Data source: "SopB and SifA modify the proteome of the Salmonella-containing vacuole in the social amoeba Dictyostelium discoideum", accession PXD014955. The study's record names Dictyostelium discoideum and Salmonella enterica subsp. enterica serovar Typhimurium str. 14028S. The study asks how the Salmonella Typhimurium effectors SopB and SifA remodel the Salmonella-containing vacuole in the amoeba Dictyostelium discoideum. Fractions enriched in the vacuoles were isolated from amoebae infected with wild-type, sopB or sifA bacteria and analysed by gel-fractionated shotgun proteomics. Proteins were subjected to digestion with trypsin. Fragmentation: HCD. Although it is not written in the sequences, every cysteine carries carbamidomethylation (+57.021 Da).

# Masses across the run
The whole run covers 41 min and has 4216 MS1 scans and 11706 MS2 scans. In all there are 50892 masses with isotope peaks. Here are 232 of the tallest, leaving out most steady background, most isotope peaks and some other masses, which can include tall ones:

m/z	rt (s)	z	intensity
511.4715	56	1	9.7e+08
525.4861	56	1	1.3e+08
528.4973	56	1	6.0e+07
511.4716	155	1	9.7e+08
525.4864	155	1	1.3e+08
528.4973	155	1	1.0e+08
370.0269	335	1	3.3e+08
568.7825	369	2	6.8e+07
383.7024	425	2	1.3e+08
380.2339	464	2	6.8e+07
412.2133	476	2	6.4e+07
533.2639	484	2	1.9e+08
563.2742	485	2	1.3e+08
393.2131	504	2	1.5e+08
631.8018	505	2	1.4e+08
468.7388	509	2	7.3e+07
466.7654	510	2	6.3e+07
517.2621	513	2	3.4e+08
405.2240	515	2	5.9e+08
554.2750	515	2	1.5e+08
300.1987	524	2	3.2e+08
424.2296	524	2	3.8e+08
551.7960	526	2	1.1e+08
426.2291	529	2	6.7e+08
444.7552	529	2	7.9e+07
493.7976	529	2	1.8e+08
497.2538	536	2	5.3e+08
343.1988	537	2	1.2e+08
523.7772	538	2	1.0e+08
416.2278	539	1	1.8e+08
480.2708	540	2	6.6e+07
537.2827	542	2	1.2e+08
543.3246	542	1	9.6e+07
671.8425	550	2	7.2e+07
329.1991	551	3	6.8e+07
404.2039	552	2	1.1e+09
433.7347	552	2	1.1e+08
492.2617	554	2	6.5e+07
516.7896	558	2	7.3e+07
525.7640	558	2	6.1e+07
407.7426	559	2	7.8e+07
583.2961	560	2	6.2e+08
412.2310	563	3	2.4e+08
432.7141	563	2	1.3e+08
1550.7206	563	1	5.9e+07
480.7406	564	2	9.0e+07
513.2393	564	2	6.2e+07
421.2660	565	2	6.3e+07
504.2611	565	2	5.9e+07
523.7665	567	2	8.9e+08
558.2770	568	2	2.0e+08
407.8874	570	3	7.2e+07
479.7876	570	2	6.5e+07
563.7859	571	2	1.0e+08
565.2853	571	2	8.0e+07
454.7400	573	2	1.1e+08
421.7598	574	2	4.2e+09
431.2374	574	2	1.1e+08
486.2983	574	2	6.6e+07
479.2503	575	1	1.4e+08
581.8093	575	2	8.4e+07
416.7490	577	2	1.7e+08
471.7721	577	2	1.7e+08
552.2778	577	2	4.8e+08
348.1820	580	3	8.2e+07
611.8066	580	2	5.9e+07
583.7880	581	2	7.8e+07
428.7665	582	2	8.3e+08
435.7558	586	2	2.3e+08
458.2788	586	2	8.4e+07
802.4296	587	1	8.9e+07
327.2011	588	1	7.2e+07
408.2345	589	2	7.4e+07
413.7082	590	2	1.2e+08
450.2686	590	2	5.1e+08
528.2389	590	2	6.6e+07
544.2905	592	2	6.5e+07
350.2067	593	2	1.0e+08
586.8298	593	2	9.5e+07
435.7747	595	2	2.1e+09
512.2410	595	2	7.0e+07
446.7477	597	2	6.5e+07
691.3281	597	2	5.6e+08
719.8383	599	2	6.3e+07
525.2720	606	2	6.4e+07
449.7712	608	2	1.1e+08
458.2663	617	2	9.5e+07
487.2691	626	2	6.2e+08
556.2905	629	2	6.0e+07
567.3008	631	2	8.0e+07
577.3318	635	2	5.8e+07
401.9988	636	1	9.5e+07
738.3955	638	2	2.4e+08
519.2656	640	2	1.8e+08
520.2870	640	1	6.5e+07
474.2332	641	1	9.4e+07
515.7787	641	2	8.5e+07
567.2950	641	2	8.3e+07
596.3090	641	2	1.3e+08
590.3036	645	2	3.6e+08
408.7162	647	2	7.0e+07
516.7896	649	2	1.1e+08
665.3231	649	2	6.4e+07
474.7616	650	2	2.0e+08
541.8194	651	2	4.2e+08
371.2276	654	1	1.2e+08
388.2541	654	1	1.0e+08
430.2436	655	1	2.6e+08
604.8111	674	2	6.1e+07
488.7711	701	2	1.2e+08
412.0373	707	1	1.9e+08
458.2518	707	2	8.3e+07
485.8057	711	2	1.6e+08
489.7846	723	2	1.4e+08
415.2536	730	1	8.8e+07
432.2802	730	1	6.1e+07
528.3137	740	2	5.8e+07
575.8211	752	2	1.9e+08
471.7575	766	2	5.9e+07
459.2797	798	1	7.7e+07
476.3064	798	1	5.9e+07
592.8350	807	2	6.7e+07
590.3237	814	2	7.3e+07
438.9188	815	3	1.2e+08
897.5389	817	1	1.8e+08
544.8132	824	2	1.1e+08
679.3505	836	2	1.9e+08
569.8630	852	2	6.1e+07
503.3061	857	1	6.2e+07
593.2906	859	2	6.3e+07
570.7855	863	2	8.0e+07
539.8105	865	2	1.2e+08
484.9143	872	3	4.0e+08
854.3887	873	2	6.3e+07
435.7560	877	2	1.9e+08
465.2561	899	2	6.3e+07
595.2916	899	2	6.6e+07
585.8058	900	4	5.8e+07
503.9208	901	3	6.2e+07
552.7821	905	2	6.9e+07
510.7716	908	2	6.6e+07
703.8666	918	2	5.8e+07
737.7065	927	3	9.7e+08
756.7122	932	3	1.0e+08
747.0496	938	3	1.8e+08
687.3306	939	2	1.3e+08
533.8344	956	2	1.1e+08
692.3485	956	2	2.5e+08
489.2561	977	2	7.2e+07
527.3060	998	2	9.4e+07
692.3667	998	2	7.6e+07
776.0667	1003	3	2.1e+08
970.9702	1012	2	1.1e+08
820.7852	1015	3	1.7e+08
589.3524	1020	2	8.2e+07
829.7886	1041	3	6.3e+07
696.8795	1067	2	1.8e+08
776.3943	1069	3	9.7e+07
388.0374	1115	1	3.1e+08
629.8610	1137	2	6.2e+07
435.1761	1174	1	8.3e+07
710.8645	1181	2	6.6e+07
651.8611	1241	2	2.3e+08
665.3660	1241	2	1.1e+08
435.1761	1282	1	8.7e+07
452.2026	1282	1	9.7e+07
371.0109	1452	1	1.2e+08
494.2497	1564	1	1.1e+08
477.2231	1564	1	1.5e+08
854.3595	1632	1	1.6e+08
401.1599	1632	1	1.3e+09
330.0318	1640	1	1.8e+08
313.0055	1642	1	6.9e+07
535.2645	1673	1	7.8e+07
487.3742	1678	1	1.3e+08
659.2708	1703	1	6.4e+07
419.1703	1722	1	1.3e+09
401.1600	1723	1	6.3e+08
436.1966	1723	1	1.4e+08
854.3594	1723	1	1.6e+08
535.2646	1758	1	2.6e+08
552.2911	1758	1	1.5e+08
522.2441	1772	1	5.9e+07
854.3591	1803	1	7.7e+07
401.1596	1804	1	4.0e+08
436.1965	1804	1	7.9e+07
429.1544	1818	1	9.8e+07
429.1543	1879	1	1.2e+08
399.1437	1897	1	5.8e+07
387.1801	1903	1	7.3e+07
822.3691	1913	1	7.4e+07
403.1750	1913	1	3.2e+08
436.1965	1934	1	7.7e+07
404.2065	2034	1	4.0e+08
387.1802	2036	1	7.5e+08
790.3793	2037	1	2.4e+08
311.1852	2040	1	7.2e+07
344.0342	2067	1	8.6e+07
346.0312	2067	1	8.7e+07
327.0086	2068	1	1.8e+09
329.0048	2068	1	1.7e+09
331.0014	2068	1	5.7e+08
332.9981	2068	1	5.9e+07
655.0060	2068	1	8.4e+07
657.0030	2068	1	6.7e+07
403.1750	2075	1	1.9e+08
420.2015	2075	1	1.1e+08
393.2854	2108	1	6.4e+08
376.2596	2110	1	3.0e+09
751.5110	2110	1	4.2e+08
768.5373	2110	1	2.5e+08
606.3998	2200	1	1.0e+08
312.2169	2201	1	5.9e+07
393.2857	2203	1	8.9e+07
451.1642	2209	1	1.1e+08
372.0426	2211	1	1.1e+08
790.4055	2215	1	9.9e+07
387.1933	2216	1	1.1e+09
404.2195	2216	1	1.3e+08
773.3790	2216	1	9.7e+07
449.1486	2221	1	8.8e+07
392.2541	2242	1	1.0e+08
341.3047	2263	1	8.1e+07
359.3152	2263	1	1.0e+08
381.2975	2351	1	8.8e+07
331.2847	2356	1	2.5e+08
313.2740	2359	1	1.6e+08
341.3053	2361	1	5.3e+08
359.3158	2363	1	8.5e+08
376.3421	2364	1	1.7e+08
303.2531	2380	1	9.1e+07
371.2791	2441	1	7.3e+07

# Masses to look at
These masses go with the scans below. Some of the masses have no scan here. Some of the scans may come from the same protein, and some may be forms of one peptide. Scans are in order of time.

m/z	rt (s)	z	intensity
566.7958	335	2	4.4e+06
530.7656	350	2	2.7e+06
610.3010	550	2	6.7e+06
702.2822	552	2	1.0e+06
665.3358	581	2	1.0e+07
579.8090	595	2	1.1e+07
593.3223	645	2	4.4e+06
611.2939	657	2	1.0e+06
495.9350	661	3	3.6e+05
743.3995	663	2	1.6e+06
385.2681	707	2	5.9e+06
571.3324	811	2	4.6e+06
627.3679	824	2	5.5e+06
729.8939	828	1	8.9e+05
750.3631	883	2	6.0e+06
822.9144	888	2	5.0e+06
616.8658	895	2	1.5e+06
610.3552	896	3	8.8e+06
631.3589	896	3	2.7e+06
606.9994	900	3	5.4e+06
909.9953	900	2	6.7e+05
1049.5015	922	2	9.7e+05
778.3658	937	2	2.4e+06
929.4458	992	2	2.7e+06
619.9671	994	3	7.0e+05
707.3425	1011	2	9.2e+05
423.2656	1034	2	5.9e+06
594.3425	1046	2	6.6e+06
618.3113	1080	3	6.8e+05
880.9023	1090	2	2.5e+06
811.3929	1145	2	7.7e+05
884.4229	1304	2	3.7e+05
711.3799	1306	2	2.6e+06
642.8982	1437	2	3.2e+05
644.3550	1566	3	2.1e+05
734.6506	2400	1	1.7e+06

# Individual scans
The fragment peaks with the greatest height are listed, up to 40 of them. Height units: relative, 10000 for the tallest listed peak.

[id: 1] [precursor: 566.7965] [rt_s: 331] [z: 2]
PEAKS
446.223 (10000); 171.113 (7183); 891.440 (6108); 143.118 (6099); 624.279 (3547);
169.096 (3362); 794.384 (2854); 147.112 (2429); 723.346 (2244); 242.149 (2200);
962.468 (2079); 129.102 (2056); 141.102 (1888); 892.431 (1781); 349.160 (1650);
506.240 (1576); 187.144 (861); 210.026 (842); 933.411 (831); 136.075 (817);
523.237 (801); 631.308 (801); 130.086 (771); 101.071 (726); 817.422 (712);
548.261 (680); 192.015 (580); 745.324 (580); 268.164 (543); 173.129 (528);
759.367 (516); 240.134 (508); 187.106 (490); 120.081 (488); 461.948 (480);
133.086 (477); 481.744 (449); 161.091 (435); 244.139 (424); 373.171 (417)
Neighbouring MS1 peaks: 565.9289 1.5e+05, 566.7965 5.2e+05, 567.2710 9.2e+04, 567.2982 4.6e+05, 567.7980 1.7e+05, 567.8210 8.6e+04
Assignments:
147.112	y1
523.237	y5
624.279	y6
723.346	y7
794.384	y8
891.440	y9
446.223	y9^2
962.468	y10
481.744	y10^2
171.113	b2
242.149	b3
129.102	y1-18
130.086	y1-17
143.118	a2
141.102	internal AP-28
169.096	internal AP
240.134	internal APA
268.164	internal VAP
Proposed peptides:
  AVAPAVTSSSDK | very strong

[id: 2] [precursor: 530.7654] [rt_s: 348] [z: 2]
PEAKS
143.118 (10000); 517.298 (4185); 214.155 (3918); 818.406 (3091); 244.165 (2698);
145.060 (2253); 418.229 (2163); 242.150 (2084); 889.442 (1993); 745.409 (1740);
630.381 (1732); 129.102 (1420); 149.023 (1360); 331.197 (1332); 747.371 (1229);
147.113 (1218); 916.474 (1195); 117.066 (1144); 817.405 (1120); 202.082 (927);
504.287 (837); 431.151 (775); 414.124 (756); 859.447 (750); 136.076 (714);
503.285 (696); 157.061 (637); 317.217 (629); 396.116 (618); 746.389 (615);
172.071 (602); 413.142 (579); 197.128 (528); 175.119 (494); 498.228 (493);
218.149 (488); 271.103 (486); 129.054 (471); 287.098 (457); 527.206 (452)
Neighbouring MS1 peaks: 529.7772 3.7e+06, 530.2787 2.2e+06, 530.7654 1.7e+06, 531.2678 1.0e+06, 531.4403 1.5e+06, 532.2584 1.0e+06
Assignments:
147.113	y1
244.165	y2
331.197	y3
418.229	y4
517.298	y5
630.381	y6
745.409	y7
859.447	y8
916.474	y9
145.060	b2
202.082	b3
431.151	b5
129.102	y1-18
413.142	b5-18
414.124	b5-17
527.206	b6-17
117.066	a2
172.071	internal GN
287.098	internal GND
Proposed peptides:
  SGGNDIVSSPK | very strong

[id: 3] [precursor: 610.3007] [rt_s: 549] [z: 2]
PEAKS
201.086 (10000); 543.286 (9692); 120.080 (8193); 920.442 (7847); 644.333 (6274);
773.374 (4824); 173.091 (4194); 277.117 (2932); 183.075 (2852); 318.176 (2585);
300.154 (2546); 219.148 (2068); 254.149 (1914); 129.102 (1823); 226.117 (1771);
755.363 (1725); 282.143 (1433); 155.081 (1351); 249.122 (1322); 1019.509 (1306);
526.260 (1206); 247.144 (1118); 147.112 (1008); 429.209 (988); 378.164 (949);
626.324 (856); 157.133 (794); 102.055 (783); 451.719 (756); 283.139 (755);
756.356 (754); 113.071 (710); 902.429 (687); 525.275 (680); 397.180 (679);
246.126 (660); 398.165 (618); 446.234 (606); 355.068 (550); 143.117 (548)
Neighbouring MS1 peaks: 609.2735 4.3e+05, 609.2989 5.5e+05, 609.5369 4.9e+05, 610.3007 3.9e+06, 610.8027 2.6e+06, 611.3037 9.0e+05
Assignments:
147.112	y1
318.176	y3
446.234	y4
543.286	y5
644.333	y6
773.374	y7
920.442	y8
1019.509	y9
201.086	b2
300.154	b3
902.429	b8
129.102	y1-18
526.260	y5-17
626.324	y6-18
755.363	y7-18
451.719	y8-18^2
183.075	b2-18
282.143	b3-18
429.209	b4-18
756.356	b7-18
102.055	a1
173.091	a2
219.148	internal VF-28
226.117	internal PQ
247.144	internal VF
249.122	internal FE-28
277.117	internal FE
283.139	internal PQG
378.164	internal FET
397.180	internal PQGN
120.080	immonium F
Proposed peptides:
  EAVFETPQGNK | very strong

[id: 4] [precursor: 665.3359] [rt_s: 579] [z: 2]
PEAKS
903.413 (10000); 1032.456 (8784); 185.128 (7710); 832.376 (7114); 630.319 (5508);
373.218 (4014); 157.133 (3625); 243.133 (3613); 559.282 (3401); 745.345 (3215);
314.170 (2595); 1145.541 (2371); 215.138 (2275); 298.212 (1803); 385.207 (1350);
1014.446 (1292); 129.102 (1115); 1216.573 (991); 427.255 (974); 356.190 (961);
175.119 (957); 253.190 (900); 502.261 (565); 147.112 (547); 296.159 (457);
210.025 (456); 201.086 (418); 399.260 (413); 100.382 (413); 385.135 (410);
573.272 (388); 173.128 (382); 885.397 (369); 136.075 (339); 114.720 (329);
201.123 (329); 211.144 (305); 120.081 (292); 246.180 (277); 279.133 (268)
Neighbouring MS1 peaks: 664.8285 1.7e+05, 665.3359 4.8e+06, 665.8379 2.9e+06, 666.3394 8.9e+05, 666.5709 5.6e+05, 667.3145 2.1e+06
Assignments:
175.119	y1
373.218	y3
502.261	y4
559.282	y5
630.319	y6
745.345	y7
832.376	y8
903.413	y9
1032.456	y10
1145.541	y11
573.272	y11^2
1216.573	y12
185.128	b2
298.212	b3
427.255	b4
356.190	y3-17
885.397	y9-18
1014.446	y10-18
157.133	a2
399.260	a4
201.086	internal EA
215.138	internal IE-28
243.133	internal IE
296.159	internal AIE-18
314.170	internal AIE
385.207	internal AIEA
Proposed peptides:
  LAIEASDAGEPTR | very strong

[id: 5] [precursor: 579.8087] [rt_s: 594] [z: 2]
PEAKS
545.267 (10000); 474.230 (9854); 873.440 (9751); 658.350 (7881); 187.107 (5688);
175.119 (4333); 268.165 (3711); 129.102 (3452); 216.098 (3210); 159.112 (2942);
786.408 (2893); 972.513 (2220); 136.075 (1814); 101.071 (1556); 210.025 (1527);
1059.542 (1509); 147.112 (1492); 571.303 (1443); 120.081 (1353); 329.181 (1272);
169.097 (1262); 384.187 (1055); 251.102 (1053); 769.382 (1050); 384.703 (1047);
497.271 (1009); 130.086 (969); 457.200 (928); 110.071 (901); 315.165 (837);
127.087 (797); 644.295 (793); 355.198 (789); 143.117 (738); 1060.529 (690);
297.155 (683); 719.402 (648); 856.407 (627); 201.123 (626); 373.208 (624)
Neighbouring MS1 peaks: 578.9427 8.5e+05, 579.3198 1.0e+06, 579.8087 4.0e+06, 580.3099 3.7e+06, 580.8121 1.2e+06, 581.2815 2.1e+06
Assignments:
175.119	y1
474.230	y4
545.267	y5
658.350	y6
786.408	y7
873.440	y8
972.513	y9
1059.542	y10
187.107	b2
373.208	b4
457.200	y4-17
769.382	y7-17
384.703	y7-18^2
856.407	y8-17
169.097	b2-18
268.165	b3-18
355.198	b4-18
159.112	a2
216.098	internal SQ
297.155	internal VSQ-18
315.165	internal VSQ
329.181	internal SQL
101.071	immonium Q
Proposed peptides:
  VSVSQLAPSDR | very strong

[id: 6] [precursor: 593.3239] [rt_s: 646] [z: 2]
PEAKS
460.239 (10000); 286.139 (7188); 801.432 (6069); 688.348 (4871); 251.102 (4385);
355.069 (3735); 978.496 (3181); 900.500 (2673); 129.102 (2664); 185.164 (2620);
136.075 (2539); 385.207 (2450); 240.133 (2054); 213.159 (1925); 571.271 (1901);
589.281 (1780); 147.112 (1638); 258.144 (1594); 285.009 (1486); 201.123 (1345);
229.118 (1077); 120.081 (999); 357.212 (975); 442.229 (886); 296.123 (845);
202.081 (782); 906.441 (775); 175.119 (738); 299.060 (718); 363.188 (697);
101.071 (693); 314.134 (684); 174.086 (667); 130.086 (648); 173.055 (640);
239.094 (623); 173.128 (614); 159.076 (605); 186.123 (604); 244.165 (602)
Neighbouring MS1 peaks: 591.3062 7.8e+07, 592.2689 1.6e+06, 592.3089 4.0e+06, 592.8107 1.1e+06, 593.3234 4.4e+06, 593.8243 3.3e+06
Assignments:
147.112	y1
363.188	y3
460.239	y4
589.281	y5
688.348	y6
801.432	y7
900.500	y8
173.055	b2
286.139	b3
385.207	b4
129.102	y1-18
130.086	y1-17
442.229	y4-18
571.271	y5-18
258.144	a3
357.212	a4
185.164	internal IV-28
201.123	internal DI-28
213.159	internal IV
229.118	internal DI
296.123	internal EPS-18
314.134	internal EPS
Proposed peptides:
  GDIVIVEPSEK | very strong

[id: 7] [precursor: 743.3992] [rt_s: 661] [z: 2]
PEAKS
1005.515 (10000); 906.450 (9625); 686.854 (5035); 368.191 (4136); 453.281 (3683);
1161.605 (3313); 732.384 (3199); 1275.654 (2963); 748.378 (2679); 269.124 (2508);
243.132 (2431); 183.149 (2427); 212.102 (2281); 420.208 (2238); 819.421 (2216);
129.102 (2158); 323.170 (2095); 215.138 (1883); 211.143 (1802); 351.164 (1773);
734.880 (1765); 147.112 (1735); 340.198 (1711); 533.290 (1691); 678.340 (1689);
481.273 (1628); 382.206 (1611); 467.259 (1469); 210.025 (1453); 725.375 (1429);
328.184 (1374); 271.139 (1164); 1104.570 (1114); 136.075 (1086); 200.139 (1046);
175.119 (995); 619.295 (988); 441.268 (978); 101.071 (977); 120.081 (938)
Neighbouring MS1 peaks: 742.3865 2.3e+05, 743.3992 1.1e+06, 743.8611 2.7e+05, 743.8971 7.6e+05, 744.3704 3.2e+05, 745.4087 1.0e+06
Assignments:
147.112	y1
420.208	y4
533.290	y5
748.378	y7
819.421	y8
906.450	y9
1005.515	y10
1161.605	y12
1275.654	y13
686.854	y14^2
211.143	b2
382.206	b4
481.273	b5
129.102	y1-18
678.340	y14-17^2
183.149	a2
453.281	a5
734.880	parent-17^2
212.102	internal PN
269.124	internal PNG
271.139	internal NGV
368.191	internal PNGV
467.259	internal PNGVV
101.071	immonium Q
Proposed peptides:
  LPNGVVSASQLGSEK | very strong

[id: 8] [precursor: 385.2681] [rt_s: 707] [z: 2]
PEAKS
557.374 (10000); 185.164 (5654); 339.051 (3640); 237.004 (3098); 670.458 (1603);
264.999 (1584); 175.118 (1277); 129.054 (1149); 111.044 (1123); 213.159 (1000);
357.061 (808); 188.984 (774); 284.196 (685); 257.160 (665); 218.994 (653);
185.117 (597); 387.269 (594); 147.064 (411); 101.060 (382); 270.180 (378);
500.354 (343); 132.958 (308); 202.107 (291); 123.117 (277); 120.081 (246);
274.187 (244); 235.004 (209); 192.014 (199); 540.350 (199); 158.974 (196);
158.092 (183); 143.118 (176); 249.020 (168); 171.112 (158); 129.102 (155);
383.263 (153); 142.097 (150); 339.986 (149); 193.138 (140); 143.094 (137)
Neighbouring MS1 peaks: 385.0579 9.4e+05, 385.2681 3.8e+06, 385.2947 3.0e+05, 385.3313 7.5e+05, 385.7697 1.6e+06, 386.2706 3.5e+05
Assignments:
175.118	y1
274.187	y2
387.269	y3
500.354	y4
557.374	y5
670.458	y6
213.159	b2
270.180	b3
383.263	b4
158.092	y1-17
257.160	y2-17
540.350	y5-17
185.164	a2
143.118	internal IG-28
171.112	internal IG
284.196	internal IGL
Proposed peptides:
  VIGLIVR | strong

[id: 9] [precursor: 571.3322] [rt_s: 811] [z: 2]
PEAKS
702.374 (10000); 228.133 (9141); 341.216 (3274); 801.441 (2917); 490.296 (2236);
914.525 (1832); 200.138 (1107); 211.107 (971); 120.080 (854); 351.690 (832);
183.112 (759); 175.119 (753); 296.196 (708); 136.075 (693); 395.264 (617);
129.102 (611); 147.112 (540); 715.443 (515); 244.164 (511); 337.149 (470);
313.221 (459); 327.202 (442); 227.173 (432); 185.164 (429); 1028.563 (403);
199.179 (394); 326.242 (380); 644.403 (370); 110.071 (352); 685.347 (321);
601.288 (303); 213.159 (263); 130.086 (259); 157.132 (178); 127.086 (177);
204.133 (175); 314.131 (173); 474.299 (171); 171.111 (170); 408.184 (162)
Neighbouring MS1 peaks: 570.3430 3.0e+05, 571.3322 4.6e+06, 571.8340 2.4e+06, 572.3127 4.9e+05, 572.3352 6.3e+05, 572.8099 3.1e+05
Assignments:
175.119	y1
490.296	y4
702.374	y6
351.690	y6^2
801.441	y7
914.525	y8
1028.563	y9
228.133	b2
341.216	b3
685.347	y6-17
211.107	b2-17
200.138	a2
313.221	a3
185.164	internal IV-28
213.159	internal IV
314.131	internal PDT
327.202	internal NIV
Proposed peptides:
  LNIVPDTITR | very strong

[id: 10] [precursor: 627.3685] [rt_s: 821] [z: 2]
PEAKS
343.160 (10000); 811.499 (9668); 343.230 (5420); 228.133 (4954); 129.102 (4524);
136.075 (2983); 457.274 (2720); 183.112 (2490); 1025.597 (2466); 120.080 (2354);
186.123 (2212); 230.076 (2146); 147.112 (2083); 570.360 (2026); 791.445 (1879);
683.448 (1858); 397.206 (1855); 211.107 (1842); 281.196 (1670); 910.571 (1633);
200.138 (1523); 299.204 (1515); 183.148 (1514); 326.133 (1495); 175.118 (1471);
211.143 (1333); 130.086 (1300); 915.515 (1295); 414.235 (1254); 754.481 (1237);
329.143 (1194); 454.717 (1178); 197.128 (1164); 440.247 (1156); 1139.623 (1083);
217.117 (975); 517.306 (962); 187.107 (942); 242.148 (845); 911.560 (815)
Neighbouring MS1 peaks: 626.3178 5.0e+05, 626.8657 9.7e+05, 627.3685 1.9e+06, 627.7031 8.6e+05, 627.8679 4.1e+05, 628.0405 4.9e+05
Assignments:
147.112	y1
343.230	y3
457.274	y4
570.360	y5
683.448	y6
754.481	y7
811.499	y8
910.571	y9
1025.597	y10
1139.623	y11
228.133	b2
343.160	b3
129.102	y1-18
130.086	y1-17
440.247	y4-17
211.107	b2-17
326.133	b3-17
200.138	a2
197.128	internal PV
230.076	internal ND
242.148	internal GAI
329.143	internal NDV
Proposed peptides:
  LNDVGAIINPVK picked at isotope +1 | very strong

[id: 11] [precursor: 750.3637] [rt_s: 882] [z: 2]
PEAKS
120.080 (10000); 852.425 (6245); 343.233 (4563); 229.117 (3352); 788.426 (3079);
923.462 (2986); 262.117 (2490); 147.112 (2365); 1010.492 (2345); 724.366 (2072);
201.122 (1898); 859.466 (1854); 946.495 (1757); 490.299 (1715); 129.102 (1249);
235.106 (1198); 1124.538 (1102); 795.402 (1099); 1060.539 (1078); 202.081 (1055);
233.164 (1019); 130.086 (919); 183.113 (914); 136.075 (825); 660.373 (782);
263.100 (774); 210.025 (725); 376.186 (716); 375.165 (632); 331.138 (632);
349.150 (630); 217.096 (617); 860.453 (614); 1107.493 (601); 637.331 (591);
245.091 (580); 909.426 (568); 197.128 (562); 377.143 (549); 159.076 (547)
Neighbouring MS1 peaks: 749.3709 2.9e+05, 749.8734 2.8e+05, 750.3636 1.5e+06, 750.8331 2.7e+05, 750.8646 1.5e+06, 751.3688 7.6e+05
Assignments:
147.112	y1
343.233	y3
490.299	y4
637.331	y5
724.366	y6
795.402	y7
852.425	y8
923.462	y9
1010.492	y10
1124.538	y11
229.117	b2
376.186	b3
129.102	y1-18
130.086	y1-17
660.373	y6-64
788.426	y8-64
859.466	y9-64
946.495	y10-64
1060.539	y11-64
201.122	a2
159.076	internal SA
197.128	internal PV
202.081	internal NS
235.106	internal DF-28
262.117	internal FN
263.100	internal DF
331.138	internal FNS-18
349.150	internal FNS
377.143	internal DFN
120.080	immonium F
Proposed peptides:
  LDFNSAGASM[+15.9949]FPVK | very strong

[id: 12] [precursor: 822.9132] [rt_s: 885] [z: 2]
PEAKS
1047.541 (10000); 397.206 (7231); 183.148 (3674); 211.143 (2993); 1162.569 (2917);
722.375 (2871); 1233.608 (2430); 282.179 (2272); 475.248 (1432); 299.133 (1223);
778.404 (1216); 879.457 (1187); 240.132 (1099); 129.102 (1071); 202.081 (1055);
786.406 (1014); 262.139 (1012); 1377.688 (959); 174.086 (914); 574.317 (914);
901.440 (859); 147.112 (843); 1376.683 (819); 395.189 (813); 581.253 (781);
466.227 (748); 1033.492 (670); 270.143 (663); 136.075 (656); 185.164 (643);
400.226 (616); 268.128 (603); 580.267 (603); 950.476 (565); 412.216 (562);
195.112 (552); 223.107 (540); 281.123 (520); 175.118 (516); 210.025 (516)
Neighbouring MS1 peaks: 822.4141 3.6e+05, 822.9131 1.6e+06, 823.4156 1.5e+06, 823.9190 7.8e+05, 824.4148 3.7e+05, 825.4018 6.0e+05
Assignments:
147.112	y1
262.139	y2
475.248	y4
574.317	y5
778.404	y7
879.457	y8
1047.541	y10
1162.569	y11
1233.608	y12
722.375	y14^2
202.081	b2
299.133	b3
412.216	b4
129.102	y1-18
281.123	b3-18
395.189	b4-17
466.227	b5-17
580.267	b6-18
581.253	b6-17
174.086	a2
183.148	internal PL-28
211.143	internal PL
270.143	internal PAT
282.179	internal PLA
397.206	internal PLAD
Proposed peptides:
  NSPLADPATGFVNVDK | very strong

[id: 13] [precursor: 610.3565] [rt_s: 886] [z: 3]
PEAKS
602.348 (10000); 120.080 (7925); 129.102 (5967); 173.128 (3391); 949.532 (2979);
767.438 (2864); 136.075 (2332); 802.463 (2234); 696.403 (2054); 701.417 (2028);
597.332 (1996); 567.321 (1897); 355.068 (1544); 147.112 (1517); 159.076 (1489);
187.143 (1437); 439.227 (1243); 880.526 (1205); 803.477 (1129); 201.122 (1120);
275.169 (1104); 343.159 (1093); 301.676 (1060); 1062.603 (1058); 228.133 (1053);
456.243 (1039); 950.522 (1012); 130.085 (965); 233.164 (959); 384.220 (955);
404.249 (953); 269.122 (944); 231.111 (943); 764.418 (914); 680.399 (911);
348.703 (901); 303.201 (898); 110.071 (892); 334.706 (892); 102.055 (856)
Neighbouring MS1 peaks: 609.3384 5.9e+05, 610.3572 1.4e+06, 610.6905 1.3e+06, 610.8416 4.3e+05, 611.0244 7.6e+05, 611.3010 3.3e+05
Assignments:
147.112	y1
303.201	y3
404.249	y4
602.348	y6
301.676	y6^2
701.417	y7
802.463	y8
949.532	y9
1062.603	y10
201.122	b2
597.332	b6
696.403	b7
348.703	b7^2
767.438	b8
384.220	b8^2
880.526	b9
129.102	y1-18
130.085	y1-17
173.128	a2
159.076	internal TG
269.122	internal PGN
439.227	internal PGNVA
456.243	internal PTTGV
120.080	immonium F
Proposed peptides:
  SLKPGNVAIFTVPTTGVK | very strong

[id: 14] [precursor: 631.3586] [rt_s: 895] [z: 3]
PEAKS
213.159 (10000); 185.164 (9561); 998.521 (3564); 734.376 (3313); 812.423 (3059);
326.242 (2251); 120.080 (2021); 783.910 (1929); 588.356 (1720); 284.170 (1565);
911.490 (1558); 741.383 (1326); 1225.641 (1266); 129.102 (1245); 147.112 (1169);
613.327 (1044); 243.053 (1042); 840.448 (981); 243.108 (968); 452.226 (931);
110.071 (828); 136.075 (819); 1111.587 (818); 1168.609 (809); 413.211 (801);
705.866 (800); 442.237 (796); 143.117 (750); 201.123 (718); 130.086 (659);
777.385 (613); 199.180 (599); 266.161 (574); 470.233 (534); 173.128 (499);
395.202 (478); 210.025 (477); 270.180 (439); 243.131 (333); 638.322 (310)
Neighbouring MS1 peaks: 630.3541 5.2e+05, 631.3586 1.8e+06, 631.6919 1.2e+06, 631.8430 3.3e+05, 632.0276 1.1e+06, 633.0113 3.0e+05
Assignments:
147.112	y1
284.170	y2
413.211	y3
741.383	y6
812.423	y7
911.490	y8
998.521	y9
1225.641	y12
613.327	y12^2
705.866	y15^2
734.376	y16^2
783.910	y17^2
840.448	y18^2
213.159	b2
326.242	b3
129.102	y1-18
130.086	y1-17
266.161	y2-18
395.202	y3-18
185.164	a2
173.128	internal LS-28
201.123	internal LS
243.108	internal GGGA
243.131	internal LE
270.180	internal IVG
110.071	immonium H
Proposed peptides:
  IVIVGGGAGGLSVASQLEHK | very strong

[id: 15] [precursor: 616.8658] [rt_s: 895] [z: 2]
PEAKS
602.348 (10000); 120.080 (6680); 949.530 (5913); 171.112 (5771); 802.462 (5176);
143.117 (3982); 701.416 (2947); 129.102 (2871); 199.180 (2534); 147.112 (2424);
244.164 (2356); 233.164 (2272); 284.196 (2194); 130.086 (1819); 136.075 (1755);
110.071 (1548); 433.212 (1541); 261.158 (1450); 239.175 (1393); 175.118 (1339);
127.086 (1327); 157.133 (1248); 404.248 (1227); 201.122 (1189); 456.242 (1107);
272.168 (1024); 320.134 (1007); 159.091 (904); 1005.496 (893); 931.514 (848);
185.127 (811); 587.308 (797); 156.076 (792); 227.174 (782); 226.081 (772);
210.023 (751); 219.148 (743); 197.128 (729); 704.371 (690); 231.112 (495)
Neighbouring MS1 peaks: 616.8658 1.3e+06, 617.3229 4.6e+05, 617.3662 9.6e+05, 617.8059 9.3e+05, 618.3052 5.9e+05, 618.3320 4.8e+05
Against scan 13, this peptide measures about 596.33 Da lighter. The two peak together, so the shorter may have broken off the longer in the ion source. Shared peaks include that scan's y1, y4, y6, y7, y8 and y9. Shifted by that mass: that scan's b8 to 171.112 (b2 here), b9 to 284.196 (b3 here).
Assignments:
147.112	y1
404.248	y4
602.348	y6
701.416	y7
802.462	y8
949.530	y9
171.112	b2
284.196	b3
129.102	y1-18
130.086	y1-17
931.514	y9-18
143.117	a2
157.133	internal AI-28
185.127	internal AI
197.128	internal VP
201.122	internal TV
233.164	internal IF-28
261.158	internal IF
456.242	internal PTTGV
120.080	immonium F
Proposed peptides:
  VAIFTVPTTGVK | very strong

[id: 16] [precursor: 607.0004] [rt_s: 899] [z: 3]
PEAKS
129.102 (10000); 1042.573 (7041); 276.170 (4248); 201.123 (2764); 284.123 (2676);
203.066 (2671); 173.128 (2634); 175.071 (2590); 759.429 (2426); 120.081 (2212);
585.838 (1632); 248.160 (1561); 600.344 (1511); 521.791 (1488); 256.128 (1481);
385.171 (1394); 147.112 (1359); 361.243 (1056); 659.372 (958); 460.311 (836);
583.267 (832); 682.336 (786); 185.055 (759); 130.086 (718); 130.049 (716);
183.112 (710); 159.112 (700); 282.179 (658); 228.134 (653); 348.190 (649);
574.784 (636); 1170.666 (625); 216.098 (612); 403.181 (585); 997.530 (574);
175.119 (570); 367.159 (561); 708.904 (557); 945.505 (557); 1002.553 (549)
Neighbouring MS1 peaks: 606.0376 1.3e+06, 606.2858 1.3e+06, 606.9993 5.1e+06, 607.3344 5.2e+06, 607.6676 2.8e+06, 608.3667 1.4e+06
Assignments:
147.112	y1
248.160	y2
361.243	y3
460.311	y4
1042.573	y9
521.791	y9^2
1170.666	y10
585.838	y10^2
659.372	y11^2
708.904	y12^2
759.429	y13^2
203.066	b2
403.181	b4
129.102	y1-18
130.086	y1-17
185.055	b2-18
284.123	b3-18
385.171	b4-18
175.071	a2
173.128	internal VT-28
183.112	internal VT-18
201.123	internal VT
228.134	internal NI
276.170	internal FK
348.190	internal TVF
583.267	internal PEENI
682.336	internal PEENIV
120.081	immonium F
Proposed peptides:
  DSVTVFKPEENIVLTK | very strong

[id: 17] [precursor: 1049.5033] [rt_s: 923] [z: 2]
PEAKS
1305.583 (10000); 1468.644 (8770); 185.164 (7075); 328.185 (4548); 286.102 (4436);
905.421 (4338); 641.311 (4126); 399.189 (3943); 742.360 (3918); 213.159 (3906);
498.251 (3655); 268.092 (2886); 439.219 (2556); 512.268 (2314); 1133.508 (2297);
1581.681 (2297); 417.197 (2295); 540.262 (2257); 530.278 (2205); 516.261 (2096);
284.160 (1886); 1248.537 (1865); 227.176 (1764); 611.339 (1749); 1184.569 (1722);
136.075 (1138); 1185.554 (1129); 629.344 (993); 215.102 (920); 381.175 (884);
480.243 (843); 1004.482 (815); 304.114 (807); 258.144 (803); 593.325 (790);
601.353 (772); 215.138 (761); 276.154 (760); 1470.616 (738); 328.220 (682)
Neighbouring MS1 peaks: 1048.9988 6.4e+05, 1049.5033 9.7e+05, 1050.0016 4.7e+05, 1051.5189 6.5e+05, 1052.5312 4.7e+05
Assignments:
276.154	y2
439.219	y3
540.262	y4
641.311	y5
742.360	y6
905.421	y7
1004.482	y8
1305.583	y11
1468.644	y12
213.159	b2
328.185	b3
516.261	b5
629.344	b6
258.144	y2-18
498.251	b5-18
611.339	b6-18
185.164	a2
601.353	a6
215.102	internal VD
215.138	internal TL
286.102	internal DST-18
304.114	internal DST
417.197	internal DSTL
136.075	immonium Y
Proposed peptides:
  LVDSTLYGDEVYTTTYEK picked at isotope +1 | very strong

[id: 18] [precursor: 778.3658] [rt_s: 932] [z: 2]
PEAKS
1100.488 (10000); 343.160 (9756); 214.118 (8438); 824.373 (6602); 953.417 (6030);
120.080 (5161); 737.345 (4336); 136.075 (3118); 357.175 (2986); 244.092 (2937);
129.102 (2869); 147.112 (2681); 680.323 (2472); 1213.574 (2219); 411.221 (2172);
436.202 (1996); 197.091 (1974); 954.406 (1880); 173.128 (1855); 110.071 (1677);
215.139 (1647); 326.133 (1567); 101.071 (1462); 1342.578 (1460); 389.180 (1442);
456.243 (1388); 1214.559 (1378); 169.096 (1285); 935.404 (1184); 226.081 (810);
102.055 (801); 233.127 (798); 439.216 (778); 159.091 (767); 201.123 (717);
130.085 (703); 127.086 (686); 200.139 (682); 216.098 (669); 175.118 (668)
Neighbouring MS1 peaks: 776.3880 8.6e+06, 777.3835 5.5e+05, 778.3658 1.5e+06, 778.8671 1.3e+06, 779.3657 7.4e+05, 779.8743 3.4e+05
Assignments:
147.112	y1
436.202	y4
680.323	y6
737.345	y7
824.373	y8
953.417	y9
1100.488	y10
1213.574	y11
214.118	b2
343.160	b3
456.243	b4
129.102	y1-18
130.085	y1-17
935.404	y9-18
197.091	b2-17
326.133	b3-17
439.216	b4-17
216.098	internal NE-28
226.081	internal NE-18
244.092	internal NE
357.175	internal NEL
389.180	internal SGPF
102.055	immonium E
120.080	immonium F
Proposed peptides:
  VNELFESGPFSSDK | very strong

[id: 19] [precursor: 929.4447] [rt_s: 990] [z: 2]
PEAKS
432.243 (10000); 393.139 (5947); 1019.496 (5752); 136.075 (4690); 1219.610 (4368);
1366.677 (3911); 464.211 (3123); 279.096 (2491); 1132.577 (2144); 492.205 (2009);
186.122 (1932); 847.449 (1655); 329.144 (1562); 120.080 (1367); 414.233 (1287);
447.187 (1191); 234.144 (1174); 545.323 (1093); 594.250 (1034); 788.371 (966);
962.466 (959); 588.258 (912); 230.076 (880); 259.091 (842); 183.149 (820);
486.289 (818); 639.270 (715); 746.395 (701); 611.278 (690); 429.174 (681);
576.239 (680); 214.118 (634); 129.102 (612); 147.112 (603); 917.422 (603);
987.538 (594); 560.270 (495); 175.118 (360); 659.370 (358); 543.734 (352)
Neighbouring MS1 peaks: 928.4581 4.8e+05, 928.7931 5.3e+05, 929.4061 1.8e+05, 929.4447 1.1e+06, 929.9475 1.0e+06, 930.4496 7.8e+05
Assignments:
147.112	y1
234.144	y2
432.243	y4
545.323	y5
659.370	y6
746.395	y7
847.449	y8
962.466	y9
1019.496	y10
1132.577	y11
1219.610	y12
1366.677	y13
279.096	b2
393.139	b3
492.205	b4
639.270	b5
129.102	y1-18
414.233	y4-18
464.211	a4
611.278	a5
186.122	internal NV-28
214.118	internal NV
230.076	internal DN
329.144	internal DNV
120.080	immonium F
136.075	immonium Y
Proposed peptides:
  YDNVFSLGDTSNLPTSK | very strong

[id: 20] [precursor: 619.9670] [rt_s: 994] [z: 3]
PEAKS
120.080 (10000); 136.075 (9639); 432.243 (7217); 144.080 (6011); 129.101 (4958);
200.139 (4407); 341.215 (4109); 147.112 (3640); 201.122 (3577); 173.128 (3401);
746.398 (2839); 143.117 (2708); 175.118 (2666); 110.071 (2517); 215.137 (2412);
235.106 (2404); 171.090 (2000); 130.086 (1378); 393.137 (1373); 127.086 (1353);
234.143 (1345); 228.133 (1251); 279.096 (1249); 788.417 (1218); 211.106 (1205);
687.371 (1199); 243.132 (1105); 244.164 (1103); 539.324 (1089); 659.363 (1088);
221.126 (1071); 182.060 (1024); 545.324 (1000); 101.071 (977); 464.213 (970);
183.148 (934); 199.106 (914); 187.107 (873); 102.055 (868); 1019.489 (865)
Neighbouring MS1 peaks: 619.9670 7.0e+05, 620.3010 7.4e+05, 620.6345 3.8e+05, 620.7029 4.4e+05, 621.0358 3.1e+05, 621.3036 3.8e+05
The same neutral mass as scan 19, at another charge and at about the same time. The peaks in common include that scan's b3, y1, y2, y4, y5, y6, y7 and y10.
Assignments:
147.112	y1
234.143	y2
432.243	y4
545.324	y5
659.363	y6
746.398	y7
1019.489	y10
279.096	b2
393.137	b3
129.101	y1-18
130.086	y1-17
173.128	internal SL-28
199.106	internal PT
200.139	internal NL-28
201.122	internal SL
228.133	internal NL
235.106	internal FS
120.080	immonium F
136.075	immonium Y
Proposed peptides:
  YDNVFSLGDTSNLPTSK | very strong

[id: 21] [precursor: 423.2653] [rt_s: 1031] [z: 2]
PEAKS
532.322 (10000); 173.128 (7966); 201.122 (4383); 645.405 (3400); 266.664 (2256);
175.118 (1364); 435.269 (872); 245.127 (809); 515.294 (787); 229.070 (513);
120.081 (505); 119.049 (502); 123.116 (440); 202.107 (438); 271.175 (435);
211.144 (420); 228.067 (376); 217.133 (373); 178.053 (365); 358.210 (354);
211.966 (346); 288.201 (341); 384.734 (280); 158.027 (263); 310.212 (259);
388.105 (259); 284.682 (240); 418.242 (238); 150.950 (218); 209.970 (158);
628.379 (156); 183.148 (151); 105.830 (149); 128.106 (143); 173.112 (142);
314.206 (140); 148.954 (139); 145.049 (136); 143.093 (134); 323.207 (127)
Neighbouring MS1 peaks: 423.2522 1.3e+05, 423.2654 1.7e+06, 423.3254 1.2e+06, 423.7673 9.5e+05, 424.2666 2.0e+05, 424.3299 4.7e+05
Assignments:
175.118	y1
288.201	y2
435.269	y3
532.322	y4
266.664	y4^2
645.405	y5
323.207	y5^2
201.122	b2
314.206	b3
271.175	y2-17
418.242	y3-17
515.294	y4-17
628.379	y5-17
173.128	a2
183.148	internal IP-28
211.144	internal IP
217.133	internal PF-28
245.127	internal PF
358.210	internal IPF
120.081	immonium F
Proposed peptides:
  SIIPFLR | strong

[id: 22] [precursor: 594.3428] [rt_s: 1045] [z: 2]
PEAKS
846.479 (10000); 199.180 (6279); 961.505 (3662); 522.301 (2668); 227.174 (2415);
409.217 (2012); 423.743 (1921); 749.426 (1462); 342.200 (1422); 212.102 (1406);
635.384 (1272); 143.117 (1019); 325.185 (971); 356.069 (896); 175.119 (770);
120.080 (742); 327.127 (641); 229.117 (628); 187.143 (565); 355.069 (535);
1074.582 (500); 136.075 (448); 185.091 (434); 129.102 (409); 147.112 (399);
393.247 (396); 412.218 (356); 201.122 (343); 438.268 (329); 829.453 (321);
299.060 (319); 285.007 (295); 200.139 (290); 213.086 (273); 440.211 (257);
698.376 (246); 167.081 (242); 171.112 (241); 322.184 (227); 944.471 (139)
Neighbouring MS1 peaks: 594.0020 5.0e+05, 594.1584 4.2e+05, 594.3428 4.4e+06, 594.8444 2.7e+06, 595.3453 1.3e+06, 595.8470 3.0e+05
Assignments:
175.119	y1
322.184	y2
409.217	y3
522.301	y4
635.384	y5
749.426	y6
846.479	y7
423.743	y7^2
961.505	y8
1074.582	y9
227.174	b2
342.200	b3
829.453	y7-17
944.471	y8-17
199.180	a2
185.091	internal DP-28
201.122	internal IS
212.102	internal PN
213.086	internal DP
229.117	internal LD
325.185	internal PNI
327.127	internal DPN
438.268	internal PNII
440.211	internal LDPN
120.080	immonium F
Proposed peptides:
  LLDPNIISFR | very strong

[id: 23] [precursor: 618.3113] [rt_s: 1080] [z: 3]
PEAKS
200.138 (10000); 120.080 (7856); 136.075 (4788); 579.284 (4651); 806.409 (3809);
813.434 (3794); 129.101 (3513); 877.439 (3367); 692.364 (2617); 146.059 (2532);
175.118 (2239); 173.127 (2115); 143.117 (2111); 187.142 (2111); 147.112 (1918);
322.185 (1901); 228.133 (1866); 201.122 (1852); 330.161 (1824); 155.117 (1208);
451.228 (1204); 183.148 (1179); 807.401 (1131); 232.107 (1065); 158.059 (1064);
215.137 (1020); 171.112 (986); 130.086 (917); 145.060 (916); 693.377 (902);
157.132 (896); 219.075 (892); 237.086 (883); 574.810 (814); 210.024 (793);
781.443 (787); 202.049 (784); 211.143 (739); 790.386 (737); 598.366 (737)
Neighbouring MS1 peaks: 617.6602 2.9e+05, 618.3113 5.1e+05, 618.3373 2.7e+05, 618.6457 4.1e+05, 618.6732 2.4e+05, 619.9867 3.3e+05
Assignments:
175.118	y1
322.185	y2
451.228	y3
579.284	y4
692.364	y5
806.409	y6
877.439	y7
201.122	b2
173.127	a2
120.080	immonium F
Proposed peptides:
  LSGENQFSLANIQEFR | very strong

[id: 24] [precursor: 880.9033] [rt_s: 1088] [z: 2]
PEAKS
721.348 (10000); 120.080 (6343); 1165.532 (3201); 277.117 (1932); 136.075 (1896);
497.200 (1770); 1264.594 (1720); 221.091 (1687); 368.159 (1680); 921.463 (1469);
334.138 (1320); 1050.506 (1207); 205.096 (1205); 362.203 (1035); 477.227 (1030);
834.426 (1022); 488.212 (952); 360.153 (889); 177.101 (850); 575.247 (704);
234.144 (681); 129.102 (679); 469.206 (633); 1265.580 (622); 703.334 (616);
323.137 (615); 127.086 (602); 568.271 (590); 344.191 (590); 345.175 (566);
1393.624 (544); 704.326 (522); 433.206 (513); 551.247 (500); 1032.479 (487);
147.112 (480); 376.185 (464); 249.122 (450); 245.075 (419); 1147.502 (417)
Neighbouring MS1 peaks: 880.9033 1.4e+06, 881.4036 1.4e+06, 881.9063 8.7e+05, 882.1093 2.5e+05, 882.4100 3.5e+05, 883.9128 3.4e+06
Assignments:
147.112	y1
234.144	y2
362.203	y3
477.227	y4
721.348	y6
834.426	y7
921.463	y8
1050.506	y9
1165.532	y10
1264.594	y11
221.091	b2
368.159	b3
497.200	b4
129.102	y1-18
344.191	y3-18
345.175	y3-17
703.334	y6-18
704.326	y6-17
469.206	a4
177.101	internal GF-28
205.096	internal GF
245.075	internal DE
249.122	internal FE-28
277.117	internal FE
334.138	internal GFE
360.153	internal PFD
376.185	internal FEV
433.206	internal GFEV
488.212	internal PFDQ
575.247	internal PFDQS
120.080	immonium F
136.075	immonium Y
Proposed peptides:
  YGFEVDESLPFDQSK | very strong

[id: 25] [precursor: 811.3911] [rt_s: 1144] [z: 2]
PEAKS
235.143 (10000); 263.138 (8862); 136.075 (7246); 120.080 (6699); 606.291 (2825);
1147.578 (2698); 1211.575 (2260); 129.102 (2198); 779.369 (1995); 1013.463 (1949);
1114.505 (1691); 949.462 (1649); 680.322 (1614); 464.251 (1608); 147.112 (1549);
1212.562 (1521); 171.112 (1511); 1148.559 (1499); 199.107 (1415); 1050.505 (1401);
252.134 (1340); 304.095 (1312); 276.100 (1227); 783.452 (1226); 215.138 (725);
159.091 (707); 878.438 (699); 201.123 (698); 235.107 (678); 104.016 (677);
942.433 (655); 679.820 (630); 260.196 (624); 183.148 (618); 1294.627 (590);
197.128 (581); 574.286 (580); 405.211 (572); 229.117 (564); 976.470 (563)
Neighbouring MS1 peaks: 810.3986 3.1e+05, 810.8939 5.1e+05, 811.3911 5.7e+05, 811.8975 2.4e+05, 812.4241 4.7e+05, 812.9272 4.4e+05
Assignments:
147.112	y1
260.196	y2
464.251	y4
779.369	y6
942.433	y7
1013.463	y8
1114.505	y9
1211.575	y10
606.291	y10^2
679.820	y11^2
263.138	b2
129.102	y1-18
878.438	y7-64
1147.578	y10-64
574.286	y10-64^2
235.143	a2
171.112	internal PT-28
199.107	internal PT
235.107	internal AY
120.080	immonium F
136.075	immonium Y
159.091	immonium W
680.322	y11^2+i
Proposed peptides:
  YVFPTAYWEGM[+15.9949]LK picked at isotope +1 | very strong

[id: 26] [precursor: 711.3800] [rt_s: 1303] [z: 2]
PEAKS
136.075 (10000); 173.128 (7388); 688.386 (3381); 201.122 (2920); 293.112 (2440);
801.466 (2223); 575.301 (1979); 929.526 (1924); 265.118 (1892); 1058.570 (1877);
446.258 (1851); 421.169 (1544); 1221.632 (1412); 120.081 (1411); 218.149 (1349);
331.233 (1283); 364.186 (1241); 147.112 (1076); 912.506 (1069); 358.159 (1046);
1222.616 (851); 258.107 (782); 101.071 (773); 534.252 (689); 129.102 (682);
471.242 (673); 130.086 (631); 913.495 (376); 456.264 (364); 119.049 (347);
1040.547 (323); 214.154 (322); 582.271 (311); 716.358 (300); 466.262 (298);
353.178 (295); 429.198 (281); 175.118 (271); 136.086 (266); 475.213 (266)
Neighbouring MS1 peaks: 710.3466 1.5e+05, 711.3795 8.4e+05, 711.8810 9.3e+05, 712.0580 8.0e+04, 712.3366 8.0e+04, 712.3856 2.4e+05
Assignments:
147.112	y1
218.149	y2
331.233	y3
446.258	y4
575.301	y5
688.386	y6
801.466	y7
929.526	y8
1058.570	y9
1221.632	y10
201.122	b2
364.186	b3
129.102	y1-18
130.086	y1-17
912.506	y8-17
456.264	y8-18^2
475.213	b4-18
716.358	b6-18
173.128	a2
258.107	internal EQ
265.118	internal YE-28
293.112	internal YE
358.159	internal IED
421.169	internal YEQ
429.198	internal EDIA
471.242	internal IIED
534.252	internal LYEQ
101.071	immonium Q
136.075	immonium Y
Proposed peptides:
  SLYEQIIEDIAK | very strong

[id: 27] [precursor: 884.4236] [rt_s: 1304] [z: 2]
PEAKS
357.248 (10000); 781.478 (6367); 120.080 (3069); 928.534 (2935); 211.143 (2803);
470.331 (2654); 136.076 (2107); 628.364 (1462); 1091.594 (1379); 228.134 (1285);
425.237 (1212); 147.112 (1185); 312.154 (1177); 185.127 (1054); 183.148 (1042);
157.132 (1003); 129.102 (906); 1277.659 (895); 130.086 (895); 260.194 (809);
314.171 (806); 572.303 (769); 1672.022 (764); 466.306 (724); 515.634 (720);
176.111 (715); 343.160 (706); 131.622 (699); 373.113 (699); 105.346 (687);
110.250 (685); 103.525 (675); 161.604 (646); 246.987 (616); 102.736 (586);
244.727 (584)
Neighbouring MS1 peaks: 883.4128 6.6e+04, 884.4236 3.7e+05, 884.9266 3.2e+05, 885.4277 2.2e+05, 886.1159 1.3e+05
Assignments:
147.112	y1
260.194	y2
357.248	y3
470.331	y4
781.478	y7
928.534	y8
1091.594	y9
1277.659	y10
129.102	y1-18
130.086	y1-17
183.148	internal IP-28
211.143	internal IP
312.154	internal PVD
425.237	internal PVDI
120.080	immonium F
136.076	immonium Y
Proposed peptides:
  GGM[+15.9949]DGGWYFPVDIPLK | strong

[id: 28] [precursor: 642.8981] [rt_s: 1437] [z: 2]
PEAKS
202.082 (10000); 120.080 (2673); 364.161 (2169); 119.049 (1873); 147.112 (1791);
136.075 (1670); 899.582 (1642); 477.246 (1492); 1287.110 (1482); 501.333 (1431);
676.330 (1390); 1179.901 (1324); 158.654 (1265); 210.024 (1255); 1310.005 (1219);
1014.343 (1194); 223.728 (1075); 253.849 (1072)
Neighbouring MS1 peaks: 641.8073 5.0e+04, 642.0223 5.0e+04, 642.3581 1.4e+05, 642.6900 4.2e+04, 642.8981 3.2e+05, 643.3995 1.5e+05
Assignments:
147.112	y1
501.333	y4
899.582	y8
202.082	b2
Proposed peptides:
  SNLASVVLQLLK | moderate

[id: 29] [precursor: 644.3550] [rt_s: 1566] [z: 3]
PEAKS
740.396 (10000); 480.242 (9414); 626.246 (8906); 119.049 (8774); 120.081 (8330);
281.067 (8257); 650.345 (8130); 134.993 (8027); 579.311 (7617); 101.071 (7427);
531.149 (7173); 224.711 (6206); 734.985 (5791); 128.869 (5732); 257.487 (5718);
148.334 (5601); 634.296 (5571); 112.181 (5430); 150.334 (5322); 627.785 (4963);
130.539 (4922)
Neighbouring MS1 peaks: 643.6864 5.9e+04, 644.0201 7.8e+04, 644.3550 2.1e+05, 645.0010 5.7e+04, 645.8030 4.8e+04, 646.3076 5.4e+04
Assignments:
579.311	y5
650.345	y6
480.242	b5
740.396	b7
101.071	immonium Q
120.081	immonium F
Proposed peptides:
  LPGPDFIAQLNLAVDAFK picked at isotope +2 | weak

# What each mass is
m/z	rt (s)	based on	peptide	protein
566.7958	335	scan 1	AVAPAVTSSSDK	sqor
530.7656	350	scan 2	SGGNDIVSSPK	DDB_G0274775
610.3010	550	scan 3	EAVFETPQGNK	sqor
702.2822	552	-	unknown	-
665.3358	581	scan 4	LAIEASDAGEPTR	DDB_G0274775
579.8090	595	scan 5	VSVSQLAPSDR	DDB_G0274775
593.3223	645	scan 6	GDIVIVEPSEK	sqor
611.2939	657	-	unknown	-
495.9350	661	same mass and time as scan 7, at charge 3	LPNGVVSASQLGSEK	sqor
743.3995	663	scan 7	LPNGVVSASQLGSEK	sqor
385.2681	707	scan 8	VIGLIVR	Peptidase S49 domain-containing protein (Q54YA6)
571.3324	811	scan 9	LNIVPDTITR	Peptidase S49 domain-containing protein (Q54YA6)
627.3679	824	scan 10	LNDVGAIINPVK picked at isotope +1	DDB_G0274775
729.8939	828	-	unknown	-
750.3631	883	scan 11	LDFNSAGASM[+15.9949]FPVK	sqor
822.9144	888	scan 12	NSPLADPATGFVNVDK	sqor
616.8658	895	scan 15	VAIFTVPTTGVK	sqor
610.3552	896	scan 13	SLKPGNVAIFTVPTTGVK	sqor
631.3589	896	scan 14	IVIVGGGAGGLSVASQLEHK	sqor
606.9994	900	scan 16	DSVTVFKPEENIVLTK	sqor
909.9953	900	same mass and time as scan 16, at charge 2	DSVTVFKPEENIVLTK	sqor
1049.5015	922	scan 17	LVDSTLYGDEVYTTTYEK picked at isotope +1	Peptidase S49 domain-containing protein (Q54YA6)
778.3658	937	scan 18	VNELFESGPFSSDK	Peptidase S49 domain-containing protein (Q54YA6)
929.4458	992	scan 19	YDNVFSLGDTSNLPTSK	sqor
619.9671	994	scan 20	YDNVFSLGDTSNLPTSK	sqor
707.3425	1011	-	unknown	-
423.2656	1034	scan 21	SIIPFLR	DDB_G0274775
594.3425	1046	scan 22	LLDPNIISFR	Peptidase S49 domain-containing protein (Q54YA6)
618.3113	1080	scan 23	LSGENQFSLANIQEFR	Peptidase S49 domain-containing protein (Q54YA6)
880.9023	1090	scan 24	YGFEVDESLPFDQSK	sqor
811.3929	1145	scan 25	YVFPTAYWEGM[+15.9949]LK picked at isotope +1	sqor
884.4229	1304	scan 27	GGM[+15.9949]DGGWYFPVDIPLK	DDB_G0274775
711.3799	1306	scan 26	SLYEQIIEDIAK	Peptidase S49 domain-containing protein (Q54YA6)
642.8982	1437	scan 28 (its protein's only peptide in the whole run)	SNLASVVLQLLK (uncertain)	dhx15, if the peptide is right (rests on one peptide)
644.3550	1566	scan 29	LPGPDFIAQLNLAVDAFK picked at isotope +2 (uncertain)	DDB_G0274775, if the peptide is right
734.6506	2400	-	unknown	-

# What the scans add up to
- Scans 1, 3, 6, 7, 11, 12, 13, 14, 15, 16, 19, 20, 24 and 25: 13 peptides of Sulfide:quinone oxidoreductase, mitochondrial (sqor, Q54DK1). These scans cover residues 10-36, 47-66, 71-81, 118-133, 186-203, 230-243, 275-285, 306-321, 329-345, 396-410 and 421-433 of its 452 residues.
- Scans 2, 4, 5, 10, 21 and 27: 6 peptides of PH domain-containing protein DDB_G0274775 (DDB_G0274775, Q86IV4). These scans cover residues 8-18, 119-129, 162-168, 242-253 and 264-292 of its 458 residues. Scan 29 may belong here too.
- Scans 8, 9, 17, 18, 22, 23 and 26: 7 peptides of Peptidase S49 domain-containing protein (DDB_G0278333, Q54YA6). These scans cover residues 82-91, 106-128, 194-203, 232-243, 252-265 and 271-288 of its 649 residues.